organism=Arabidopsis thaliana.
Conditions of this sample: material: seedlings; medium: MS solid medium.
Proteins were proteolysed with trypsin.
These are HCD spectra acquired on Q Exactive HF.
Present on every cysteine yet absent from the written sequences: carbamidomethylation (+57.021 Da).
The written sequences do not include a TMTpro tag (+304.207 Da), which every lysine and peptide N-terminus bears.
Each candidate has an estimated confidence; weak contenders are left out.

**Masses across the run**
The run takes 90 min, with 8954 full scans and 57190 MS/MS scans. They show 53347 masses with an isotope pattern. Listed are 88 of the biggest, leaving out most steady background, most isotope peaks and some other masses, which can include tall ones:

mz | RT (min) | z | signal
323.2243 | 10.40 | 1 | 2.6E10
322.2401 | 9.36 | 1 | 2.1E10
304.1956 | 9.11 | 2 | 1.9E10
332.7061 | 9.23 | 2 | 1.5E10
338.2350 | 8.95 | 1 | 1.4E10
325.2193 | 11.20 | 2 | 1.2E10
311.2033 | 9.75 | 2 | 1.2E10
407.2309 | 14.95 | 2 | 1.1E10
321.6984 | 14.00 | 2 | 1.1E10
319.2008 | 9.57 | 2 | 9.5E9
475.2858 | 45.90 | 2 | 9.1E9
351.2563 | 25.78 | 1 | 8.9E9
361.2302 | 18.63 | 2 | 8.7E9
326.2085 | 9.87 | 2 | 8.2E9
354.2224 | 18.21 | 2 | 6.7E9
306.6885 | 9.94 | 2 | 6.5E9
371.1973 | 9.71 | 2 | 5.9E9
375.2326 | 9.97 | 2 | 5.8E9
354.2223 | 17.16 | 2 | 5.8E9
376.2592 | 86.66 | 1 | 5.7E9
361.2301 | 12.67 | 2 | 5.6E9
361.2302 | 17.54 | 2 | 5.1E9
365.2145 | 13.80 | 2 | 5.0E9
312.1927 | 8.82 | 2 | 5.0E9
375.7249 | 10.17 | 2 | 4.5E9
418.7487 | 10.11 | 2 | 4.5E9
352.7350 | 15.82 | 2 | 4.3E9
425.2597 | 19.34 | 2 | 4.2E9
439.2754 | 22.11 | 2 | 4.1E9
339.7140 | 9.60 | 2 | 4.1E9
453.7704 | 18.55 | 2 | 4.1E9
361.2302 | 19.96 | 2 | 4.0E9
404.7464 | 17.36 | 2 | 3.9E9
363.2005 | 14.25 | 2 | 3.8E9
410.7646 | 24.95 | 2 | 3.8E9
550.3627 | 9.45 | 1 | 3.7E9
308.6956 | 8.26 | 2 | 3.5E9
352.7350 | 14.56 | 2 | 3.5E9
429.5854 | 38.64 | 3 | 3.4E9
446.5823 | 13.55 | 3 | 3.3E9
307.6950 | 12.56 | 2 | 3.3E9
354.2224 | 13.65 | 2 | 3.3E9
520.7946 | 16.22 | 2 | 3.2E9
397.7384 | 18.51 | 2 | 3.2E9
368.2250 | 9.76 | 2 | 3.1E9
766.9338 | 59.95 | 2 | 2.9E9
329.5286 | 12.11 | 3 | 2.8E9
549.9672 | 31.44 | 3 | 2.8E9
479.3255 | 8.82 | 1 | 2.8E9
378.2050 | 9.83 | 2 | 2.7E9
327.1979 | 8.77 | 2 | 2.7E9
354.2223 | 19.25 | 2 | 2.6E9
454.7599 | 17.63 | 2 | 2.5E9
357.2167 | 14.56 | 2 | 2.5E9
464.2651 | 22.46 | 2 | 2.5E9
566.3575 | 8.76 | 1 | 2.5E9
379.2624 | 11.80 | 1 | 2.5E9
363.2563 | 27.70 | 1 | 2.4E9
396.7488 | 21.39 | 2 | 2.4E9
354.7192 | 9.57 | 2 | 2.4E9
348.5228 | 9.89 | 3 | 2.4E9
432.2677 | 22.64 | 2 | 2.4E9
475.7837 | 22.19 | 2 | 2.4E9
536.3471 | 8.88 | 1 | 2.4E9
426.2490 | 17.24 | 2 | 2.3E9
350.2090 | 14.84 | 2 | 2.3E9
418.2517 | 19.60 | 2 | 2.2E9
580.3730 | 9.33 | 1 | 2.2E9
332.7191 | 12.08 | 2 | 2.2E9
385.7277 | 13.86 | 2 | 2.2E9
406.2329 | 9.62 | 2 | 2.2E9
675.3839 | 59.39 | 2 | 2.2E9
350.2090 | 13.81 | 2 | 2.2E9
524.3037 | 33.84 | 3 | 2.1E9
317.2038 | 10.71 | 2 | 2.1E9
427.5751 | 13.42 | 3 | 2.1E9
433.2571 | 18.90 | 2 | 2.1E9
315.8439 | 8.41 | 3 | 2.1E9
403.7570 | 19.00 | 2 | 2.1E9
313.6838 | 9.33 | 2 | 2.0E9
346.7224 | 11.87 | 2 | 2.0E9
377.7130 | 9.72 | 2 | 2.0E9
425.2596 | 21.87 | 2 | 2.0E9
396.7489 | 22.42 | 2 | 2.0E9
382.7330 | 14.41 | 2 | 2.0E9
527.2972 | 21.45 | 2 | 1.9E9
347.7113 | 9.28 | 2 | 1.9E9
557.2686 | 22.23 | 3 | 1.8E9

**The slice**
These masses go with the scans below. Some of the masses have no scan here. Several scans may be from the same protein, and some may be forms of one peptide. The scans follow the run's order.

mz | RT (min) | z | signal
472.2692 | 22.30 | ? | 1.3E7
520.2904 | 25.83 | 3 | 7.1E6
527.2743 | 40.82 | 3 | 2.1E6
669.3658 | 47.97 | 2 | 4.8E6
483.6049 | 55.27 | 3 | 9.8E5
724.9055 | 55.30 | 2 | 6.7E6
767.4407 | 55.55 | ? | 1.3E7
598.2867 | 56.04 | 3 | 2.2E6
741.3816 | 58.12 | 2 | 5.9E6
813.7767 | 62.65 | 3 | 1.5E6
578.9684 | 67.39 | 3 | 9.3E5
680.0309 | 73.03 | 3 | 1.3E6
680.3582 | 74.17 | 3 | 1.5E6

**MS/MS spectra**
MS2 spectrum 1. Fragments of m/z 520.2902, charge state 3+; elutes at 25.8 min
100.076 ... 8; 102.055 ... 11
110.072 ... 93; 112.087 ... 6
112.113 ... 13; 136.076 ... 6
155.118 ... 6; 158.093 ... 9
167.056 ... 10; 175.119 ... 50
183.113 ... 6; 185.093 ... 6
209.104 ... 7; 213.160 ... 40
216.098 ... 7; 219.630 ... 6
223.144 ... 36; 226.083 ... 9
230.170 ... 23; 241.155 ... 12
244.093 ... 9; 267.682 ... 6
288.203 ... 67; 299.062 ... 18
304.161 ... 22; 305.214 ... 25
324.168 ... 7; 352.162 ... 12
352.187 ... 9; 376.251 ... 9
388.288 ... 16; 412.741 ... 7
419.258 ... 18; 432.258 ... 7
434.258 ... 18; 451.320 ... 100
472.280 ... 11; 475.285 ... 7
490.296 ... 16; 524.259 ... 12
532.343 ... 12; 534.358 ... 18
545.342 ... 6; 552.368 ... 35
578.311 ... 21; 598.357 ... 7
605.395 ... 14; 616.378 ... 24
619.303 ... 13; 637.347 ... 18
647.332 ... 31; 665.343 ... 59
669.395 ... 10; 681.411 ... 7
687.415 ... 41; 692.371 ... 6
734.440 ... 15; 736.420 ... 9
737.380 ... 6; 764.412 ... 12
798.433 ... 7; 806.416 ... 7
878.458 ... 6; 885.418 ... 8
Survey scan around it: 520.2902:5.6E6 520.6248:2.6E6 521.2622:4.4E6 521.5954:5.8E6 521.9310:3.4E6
Best match: ESGSVNETK
Probability: 98%
Fragment assignments:
- 451.320: y1
- 665.343: b4
- 552.368: y2
- 647.332: b4-H2O
- 305.214: cleaved tag
- 578.311: b3
- 434.258: b1
- 534.358: y2-H2O
- 637.347: a4
- 764.412: b5
- 102.055: imm(E)
- 736.420: a5
- 681.411: y3
- 878.458: b6
- 267.682: y2-H2O++

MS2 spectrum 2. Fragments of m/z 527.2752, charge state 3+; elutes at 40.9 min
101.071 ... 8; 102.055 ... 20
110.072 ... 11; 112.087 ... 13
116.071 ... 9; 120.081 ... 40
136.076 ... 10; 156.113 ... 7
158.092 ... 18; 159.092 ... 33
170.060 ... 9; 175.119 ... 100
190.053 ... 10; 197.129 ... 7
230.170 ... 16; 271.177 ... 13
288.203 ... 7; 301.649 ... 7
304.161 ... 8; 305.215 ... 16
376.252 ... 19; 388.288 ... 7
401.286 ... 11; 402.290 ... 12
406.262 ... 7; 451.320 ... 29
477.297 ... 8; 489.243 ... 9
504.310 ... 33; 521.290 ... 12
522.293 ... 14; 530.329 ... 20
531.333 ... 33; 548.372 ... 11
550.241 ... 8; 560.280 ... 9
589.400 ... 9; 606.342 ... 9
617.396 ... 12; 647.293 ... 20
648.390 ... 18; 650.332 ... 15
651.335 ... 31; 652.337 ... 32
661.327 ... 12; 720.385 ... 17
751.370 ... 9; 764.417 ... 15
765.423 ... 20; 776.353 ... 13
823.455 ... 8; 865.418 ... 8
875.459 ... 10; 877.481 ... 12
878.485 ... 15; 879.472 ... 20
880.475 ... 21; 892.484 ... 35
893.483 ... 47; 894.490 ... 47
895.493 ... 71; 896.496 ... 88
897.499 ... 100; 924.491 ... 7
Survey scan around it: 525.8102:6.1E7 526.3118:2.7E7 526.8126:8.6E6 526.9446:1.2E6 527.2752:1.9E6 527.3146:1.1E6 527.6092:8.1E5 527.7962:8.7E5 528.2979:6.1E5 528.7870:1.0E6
Best match: LTEVGEPSQCR
Probability: 70%
Fragment assignments:
- 175.119: y1
- 102.055: imm(E)
- 647.293: y5
- 648.390: b3
- 158.092: y1-NH3
- 305.215: cleaved tag
- 112.087: imm(R-NH3)
- 550.241: y4
- 101.071: imm(Q)

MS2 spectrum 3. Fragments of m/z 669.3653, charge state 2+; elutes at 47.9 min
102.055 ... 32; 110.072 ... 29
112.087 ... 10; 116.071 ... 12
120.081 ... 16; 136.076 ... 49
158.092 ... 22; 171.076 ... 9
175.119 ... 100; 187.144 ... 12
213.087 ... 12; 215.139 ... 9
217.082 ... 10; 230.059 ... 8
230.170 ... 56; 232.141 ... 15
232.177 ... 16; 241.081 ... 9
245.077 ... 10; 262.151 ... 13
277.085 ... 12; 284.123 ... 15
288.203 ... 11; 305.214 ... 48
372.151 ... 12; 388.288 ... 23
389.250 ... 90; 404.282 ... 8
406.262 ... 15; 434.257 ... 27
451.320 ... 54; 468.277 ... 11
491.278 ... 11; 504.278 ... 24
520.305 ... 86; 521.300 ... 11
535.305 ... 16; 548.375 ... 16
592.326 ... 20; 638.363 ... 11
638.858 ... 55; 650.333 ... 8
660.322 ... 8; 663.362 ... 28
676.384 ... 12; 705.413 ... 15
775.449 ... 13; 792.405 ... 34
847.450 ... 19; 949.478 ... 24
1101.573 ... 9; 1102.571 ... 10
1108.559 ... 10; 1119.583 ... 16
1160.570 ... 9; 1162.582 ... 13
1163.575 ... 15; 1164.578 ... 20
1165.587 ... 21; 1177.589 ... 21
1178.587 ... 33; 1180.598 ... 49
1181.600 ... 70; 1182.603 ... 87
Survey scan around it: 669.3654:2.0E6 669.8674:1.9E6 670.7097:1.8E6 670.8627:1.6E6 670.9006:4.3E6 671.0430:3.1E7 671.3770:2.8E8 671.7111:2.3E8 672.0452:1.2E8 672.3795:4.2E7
Best match: GETLEDTIR
Probability: 99%
Fragment assignments:
- 175.119: y1
- 389.250: y3
- 305.214: cleaved tag
- 102.055: imm(E)
- 949.478: b6
- 504.278: y4
- 158.092: y1-NH3
- 592.326: b3
- 847.450: y7
- 705.413: b4
- 288.203: y2
- 491.278: b2
- 112.087: imm(R-NH3)

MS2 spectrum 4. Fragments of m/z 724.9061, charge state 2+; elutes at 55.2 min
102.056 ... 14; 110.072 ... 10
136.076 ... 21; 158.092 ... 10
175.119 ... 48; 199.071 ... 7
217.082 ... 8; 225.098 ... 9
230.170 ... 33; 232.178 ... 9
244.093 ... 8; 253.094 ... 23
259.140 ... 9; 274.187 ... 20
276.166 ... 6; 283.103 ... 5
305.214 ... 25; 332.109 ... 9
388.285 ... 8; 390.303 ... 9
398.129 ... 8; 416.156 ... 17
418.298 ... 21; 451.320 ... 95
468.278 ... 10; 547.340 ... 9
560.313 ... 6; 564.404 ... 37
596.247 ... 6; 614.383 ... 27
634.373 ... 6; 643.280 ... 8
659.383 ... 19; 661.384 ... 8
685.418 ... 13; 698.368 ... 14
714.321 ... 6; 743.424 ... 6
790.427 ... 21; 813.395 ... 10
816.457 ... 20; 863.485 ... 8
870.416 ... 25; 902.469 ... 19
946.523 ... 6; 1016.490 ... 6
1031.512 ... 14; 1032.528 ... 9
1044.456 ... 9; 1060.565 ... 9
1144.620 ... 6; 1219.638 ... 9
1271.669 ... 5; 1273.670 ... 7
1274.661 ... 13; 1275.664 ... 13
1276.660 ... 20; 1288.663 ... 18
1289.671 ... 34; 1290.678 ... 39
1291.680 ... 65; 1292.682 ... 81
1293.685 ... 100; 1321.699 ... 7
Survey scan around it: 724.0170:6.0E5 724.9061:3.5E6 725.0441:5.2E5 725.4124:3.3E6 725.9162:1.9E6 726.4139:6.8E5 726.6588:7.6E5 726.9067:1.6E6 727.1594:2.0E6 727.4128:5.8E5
Best match: LENEVGNITR
Probability: 99%
Fragment assignments:
- 175.119: y1
- 305.214: cleaved tag
- 418.298: b1
- 790.427: b4
- 659.383: y6
- 902.469: y8
- 102.056: imm(E)
- 1031.512: y9
- 158.092: y1-NH3
- 1060.565: b7
- 547.340: b2
- 259.140: y2-NH3
- 390.303: a1
- 661.384: b3
- 560.313: y5
- 946.523: b6
- 276.166: y2
Probable co-eluting peptide: LTDTQLAEVR (2+, m/z 725.41): y2 274.187, b3 634.373, y7 816.457, b5 863.485, y9 1032.528

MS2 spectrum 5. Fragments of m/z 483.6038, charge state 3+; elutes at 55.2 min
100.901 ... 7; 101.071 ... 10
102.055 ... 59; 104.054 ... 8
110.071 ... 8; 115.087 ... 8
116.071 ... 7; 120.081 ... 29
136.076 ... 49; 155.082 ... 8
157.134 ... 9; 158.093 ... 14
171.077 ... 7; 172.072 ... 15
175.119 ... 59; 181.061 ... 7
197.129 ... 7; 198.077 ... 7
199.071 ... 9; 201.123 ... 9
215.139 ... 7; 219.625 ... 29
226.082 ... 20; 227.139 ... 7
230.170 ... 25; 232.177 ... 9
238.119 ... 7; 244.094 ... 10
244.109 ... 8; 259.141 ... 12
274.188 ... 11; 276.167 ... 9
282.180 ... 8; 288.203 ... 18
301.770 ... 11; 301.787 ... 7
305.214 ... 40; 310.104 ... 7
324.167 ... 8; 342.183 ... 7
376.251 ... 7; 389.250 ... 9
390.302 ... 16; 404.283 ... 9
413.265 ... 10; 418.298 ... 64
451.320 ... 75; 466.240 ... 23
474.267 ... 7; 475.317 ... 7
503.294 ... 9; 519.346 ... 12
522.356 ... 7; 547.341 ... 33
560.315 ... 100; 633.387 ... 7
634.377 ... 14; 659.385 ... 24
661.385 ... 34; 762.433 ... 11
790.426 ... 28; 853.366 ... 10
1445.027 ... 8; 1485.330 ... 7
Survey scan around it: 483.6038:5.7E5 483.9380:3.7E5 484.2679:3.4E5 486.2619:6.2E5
Same neutral mass as scan 4, at another charge and at about the same time. Shared peaks include scan 4's b1, b2, b3, b4, y1, y2, y5 and y6.
Best match: LENEVGNITR
Probability: 99%
Fragment assignments:
- 560.315: y5
- 418.298: b1
- 102.055: imm(E)
- 175.119: y1
- 305.214: cleaved tag
- 661.385: b3
- 547.341: b2
- 790.426: b4
- 659.385: y6
- 390.302: a1
- 158.093: y1-NH3
- 519.346: a2
- 259.141: y2-NH3
- 762.433: a4
- 389.250: y3
- 503.294: y4
- 276.167: y2
- 633.387: a3

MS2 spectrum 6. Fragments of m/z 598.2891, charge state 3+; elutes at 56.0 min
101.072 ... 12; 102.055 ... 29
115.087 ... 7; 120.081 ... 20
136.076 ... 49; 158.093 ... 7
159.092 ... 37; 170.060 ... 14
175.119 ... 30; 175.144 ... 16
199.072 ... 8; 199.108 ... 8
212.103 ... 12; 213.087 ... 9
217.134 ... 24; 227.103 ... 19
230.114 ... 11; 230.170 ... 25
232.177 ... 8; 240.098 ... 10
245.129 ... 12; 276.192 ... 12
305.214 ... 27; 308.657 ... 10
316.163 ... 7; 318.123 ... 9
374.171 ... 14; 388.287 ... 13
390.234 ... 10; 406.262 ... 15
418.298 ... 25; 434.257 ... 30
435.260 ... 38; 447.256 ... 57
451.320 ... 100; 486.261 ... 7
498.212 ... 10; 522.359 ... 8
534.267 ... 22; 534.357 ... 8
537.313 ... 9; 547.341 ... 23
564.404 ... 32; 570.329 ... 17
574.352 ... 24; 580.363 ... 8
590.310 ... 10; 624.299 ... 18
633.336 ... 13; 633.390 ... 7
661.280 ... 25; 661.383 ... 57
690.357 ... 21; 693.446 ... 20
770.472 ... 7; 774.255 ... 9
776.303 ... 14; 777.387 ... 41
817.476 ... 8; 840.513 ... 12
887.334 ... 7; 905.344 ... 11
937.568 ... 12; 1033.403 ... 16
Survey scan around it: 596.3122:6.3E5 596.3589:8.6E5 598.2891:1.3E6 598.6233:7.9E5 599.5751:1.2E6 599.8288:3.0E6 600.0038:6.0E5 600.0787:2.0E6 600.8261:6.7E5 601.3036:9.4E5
Best match: LENVGAEDYYCR
Probability: 99%
Fragment assignments:
- 661.383: b3
- 136.076: imm(Y)
- 175.119: y1
- 102.055: imm(E)
- 305.214: cleaved tag
- 661.280: y4
- 418.298: b1
- 547.341: b2
- 1033.403: y8
- 776.303: y5
- 905.344: y6
- 498.212: y3
- 318.123: y2-NH3
- 817.476: b5
- 633.390: a3
- 887.334: y6-H2O
- 158.093: y1-NH3

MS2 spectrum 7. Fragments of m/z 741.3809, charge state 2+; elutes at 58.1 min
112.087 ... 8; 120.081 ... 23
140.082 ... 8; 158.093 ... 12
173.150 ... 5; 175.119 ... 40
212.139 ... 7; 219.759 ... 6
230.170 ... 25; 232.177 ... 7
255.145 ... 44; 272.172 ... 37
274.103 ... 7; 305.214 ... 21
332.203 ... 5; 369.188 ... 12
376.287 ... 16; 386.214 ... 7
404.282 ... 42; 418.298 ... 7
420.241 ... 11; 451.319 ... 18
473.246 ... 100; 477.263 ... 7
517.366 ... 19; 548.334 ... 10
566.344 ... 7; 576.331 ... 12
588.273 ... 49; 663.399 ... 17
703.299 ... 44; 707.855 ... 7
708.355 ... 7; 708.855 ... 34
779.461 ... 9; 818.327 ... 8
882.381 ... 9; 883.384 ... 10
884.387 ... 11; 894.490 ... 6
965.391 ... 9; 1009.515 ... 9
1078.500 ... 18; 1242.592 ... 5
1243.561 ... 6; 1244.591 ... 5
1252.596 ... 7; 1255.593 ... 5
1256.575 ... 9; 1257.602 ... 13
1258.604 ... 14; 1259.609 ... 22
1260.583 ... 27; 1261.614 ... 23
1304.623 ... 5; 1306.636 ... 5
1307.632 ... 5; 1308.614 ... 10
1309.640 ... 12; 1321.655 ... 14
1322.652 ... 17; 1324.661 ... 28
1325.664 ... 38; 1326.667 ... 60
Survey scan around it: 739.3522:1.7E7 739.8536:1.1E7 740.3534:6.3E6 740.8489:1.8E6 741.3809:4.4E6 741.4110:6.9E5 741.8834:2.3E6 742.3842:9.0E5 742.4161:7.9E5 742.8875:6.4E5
Best match: VLFDDDSNPR
Probability: 99%
Fragment assignments:
- 473.246: y4
- 588.273: y5
- 703.299: y6
- 255.145: y2-NH3
- 404.282: b1
- 175.119: y1
- 272.172: y2
- 120.081: imm(F)
- 305.214: cleaved tag
- 517.366: b2
- 376.287: a1
- 369.188: y3-NH3
- 158.093: y1-NH3
- 1009.515: b6
- 965.391: y8
- 779.461: b4
- 112.087: imm(R-NH3)
- 818.327: y7
- 386.214: y3
- 894.490: b5
- 1307.632: b9

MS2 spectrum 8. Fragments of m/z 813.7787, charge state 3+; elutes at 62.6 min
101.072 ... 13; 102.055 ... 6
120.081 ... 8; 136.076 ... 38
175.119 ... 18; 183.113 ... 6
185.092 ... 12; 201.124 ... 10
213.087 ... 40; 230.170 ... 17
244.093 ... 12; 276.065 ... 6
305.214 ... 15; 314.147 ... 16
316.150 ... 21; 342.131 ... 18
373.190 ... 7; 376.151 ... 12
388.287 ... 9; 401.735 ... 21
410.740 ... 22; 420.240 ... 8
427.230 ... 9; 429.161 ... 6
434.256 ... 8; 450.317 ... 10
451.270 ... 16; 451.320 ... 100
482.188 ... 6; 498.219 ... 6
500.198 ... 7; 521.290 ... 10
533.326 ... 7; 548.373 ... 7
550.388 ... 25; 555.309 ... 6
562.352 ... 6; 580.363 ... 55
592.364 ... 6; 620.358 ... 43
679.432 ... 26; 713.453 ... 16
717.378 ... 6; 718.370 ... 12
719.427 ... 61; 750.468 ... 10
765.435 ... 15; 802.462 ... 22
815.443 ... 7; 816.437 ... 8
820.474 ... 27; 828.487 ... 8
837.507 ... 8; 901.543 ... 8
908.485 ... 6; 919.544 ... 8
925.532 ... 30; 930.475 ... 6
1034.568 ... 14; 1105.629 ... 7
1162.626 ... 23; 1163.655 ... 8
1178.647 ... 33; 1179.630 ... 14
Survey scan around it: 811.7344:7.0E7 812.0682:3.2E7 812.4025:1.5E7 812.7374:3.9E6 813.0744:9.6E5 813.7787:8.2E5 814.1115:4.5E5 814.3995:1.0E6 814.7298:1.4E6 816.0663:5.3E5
Best match: ESVVTVDAGVPDESAVEK
Probability: 99%
Fragment assignments:
- 451.320: y1
- 719.427: b4
- 580.363: y2
- 620.358: b3
- 213.087: internal PD
- 820.474: b5
- 679.432: y3
- 1162.626: b9
- 802.462: b5-H2O
- 410.740: y5-NH3++
- 316.150: internal TVD
- 342.131: internal PDE
- 305.214: cleaved tag
- 1034.568: b7
- 244.093: internal DAG
- 185.092: internal PD-CO
- 521.290: b2
- 750.468: y4
- 201.124: internal VT
- 919.544: b6
- 434.256: b1
- 837.507: y5
- 500.198: internal PDESA
- 592.364: a3
- 183.113: internal VT-H2O
- 429.161: internal PDES
- 562.352: y2-H2O
- 102.055: imm(E)

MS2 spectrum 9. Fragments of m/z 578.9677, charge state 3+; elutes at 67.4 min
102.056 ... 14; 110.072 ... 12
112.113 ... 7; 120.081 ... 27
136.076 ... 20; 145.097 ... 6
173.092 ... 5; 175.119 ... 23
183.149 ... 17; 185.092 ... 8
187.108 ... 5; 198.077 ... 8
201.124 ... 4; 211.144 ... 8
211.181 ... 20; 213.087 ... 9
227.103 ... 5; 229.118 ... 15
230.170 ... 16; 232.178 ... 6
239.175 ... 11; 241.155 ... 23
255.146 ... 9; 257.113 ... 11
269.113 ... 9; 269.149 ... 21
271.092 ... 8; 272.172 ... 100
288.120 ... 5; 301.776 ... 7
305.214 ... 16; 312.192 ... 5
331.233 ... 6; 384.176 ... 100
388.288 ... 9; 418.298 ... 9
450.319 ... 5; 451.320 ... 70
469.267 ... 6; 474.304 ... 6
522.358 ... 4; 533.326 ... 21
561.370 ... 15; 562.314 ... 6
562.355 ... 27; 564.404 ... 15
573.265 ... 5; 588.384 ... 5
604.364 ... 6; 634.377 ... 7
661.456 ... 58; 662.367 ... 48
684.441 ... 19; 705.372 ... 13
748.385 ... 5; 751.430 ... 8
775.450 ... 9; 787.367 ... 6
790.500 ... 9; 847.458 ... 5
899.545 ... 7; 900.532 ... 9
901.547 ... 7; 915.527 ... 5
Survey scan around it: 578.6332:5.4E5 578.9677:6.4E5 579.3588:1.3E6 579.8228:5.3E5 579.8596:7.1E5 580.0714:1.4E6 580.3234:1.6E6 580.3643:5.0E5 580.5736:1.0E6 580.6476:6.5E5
Best match: LDEITADVDADPR isolated at M+1
Probability: 99%
Fragment assignments:
- 272.172: y2
- 662.367: b3
- 175.119: y1
- 533.326: b2
- 305.214: cleaved tag
- 102.056: imm(E)
- 255.146: y2-NH3
- 418.298: b1
- 775.450: b4
- 634.377: a3
- 288.120: internal TAD
- 573.265: y5

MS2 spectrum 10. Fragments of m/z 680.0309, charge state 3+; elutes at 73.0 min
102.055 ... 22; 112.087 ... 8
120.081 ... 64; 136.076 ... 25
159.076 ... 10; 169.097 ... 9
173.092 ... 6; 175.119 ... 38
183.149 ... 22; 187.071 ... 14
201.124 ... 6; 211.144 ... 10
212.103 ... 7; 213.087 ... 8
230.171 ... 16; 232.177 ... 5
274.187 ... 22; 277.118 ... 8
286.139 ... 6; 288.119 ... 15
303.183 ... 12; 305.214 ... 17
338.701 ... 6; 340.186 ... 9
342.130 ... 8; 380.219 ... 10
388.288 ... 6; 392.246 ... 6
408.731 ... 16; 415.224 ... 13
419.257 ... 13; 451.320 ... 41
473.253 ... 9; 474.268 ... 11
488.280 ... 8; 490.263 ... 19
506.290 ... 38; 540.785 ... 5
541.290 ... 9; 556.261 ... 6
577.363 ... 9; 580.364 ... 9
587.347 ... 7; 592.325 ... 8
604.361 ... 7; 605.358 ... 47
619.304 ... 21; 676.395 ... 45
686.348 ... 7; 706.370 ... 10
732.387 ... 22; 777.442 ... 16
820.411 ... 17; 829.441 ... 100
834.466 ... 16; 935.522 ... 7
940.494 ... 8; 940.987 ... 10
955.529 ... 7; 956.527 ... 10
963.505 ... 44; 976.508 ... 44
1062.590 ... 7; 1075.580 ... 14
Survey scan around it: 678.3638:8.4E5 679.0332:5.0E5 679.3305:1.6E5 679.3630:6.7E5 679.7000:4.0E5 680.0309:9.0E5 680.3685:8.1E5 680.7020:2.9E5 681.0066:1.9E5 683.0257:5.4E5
Best match: NSVATGEVFPLESEVR
Probability: 99%
Fragment assignments:
- 829.441: y7
- 120.081: imm(F)
- 605.358: b3
- 676.395: b4
- 963.505: b7
- 976.508: y8
- 506.290: b2
- 175.119: y1
- 102.055: imm(E)
- 183.149: internal PL-CO
- 274.187: y2
- 732.387: y6
- 619.304: y5
- 490.263: y4
- 305.214: cleaved tag
- 834.466: b6
- 777.442: b5
- 288.119: internal TGE
- 187.071: internal GE
- 1075.580: y9
- 415.224: y7++
- 419.257: b1
- 211.144: internal PL
- 159.076: internal TG
- 340.186: internal PLE
- 577.363: a3
- 488.280: b2-H2O
- 112.087: imm(R-NH3)
- 587.347: b3-H2O
- 173.092: internal AT
- 556.261: internal PLESE
- 286.139: internal GEV

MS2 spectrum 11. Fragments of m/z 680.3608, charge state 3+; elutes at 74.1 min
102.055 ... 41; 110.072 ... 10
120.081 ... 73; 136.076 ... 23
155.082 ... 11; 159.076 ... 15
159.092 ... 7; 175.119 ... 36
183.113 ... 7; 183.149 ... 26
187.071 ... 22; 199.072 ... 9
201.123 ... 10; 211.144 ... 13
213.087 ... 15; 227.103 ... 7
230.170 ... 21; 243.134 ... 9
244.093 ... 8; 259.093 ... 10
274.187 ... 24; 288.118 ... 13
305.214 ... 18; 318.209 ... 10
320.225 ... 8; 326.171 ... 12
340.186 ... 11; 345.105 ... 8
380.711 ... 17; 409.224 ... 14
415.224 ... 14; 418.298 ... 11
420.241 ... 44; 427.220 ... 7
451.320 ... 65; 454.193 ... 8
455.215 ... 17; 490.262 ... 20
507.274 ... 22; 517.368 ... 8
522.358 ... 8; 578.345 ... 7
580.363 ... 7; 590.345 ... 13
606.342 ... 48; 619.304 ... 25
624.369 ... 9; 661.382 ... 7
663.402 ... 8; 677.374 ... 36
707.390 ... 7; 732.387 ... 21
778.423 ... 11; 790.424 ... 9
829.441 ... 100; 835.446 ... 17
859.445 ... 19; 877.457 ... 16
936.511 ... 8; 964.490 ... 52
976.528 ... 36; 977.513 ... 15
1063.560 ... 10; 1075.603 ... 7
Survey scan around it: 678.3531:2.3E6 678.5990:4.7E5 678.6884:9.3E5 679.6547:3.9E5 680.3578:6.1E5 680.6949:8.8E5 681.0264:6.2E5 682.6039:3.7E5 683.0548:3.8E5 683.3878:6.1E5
Compared with scan 10, this peptide measures about 0.99 Da heavier. Shared peaks include that scan's y1, y2, y4, y5, y6, y7 and y7++. Moved by the same mass: scan 10's b1 to 420.241, b2 to 507.274, b3 to 606.342, b4 to 677.374, b5 to 778.423.
Best match: N(deam)SVATGEVFPLESEVR
Probability: 99%
Fragment assignments:
- 829.441: y7
- 120.081: imm(F)
- 964.490: b7
- 606.342: b3
- 420.241: b1
- 102.055: imm(E)
- 677.374: b4
- 175.119: y1
- 183.149: internal PL-CO
- 619.304: y5
- 274.187: y2
- 507.274: b2
- 187.071: internal GE
- 732.387: y6
- 490.262: y4
- 305.214: cleaved tag
- 835.446: b6
- 159.076: internal TG
- 415.224: y7++
- 288.118: internal TGE
- 211.144: internal PL
- 778.423: b5
- 340.186: internal PLE
- 1063.560: b8
- 243.134: internal LE
- 427.220: internal PLES
- 578.345: a3

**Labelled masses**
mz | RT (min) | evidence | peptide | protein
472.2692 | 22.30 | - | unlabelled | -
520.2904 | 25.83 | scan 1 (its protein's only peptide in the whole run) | ESGSVNETK | MAMYB (rests on one peptide)
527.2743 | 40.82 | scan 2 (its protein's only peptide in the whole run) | LTEVGEPSQCR (uncertain) | TPR1, if the peptide is right (rests on one peptide)
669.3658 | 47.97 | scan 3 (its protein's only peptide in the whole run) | GETLEDTIR | PYRB (rests on one peptide)
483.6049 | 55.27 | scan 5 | LENEVGNITR | Uncharacterized protein At2g22400 (Q9SJZ4)
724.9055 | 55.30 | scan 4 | LENEVGNITR | Uncharacterized protein At2g22400 (Q9SJZ4)
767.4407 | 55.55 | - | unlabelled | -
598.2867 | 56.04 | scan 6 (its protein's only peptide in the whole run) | LENVGAEDYYCR | EBS (rests on one peptide)
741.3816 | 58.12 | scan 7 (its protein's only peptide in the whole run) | VLFDDDSNPR | BSK7 (rests on one peptide)
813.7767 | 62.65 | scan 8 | ESVVTVDAGVPDESAVEK | Uncharacterized protein At2g22400 (Q9SJZ4)
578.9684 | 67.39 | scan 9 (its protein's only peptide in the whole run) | LDEITADVDADPR isolated at M+1 | PYRB (rests on one peptide)
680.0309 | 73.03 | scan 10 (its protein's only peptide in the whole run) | NSVATGEVFPLESEVR | SSU2 (rests on one peptide)
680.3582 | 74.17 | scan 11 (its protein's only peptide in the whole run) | N(deam)SVATGEVFPLESEVR | SSU2 (rests on one peptide)

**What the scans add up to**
- Scans 3 and 9: 2 peptides of Aspartate carbamoyltransferase, chloroplastic (PYRB, P49077). These scans cover residues 167-175 and 353-365 of its 390 residues.
- Scans 4, 5 and 8: 2 peptides of Uncharacterized protein At2g22400 (At2g22400, Q9SJZ4). These scans cover residues 160-169 and 537-554 of its 837 residues.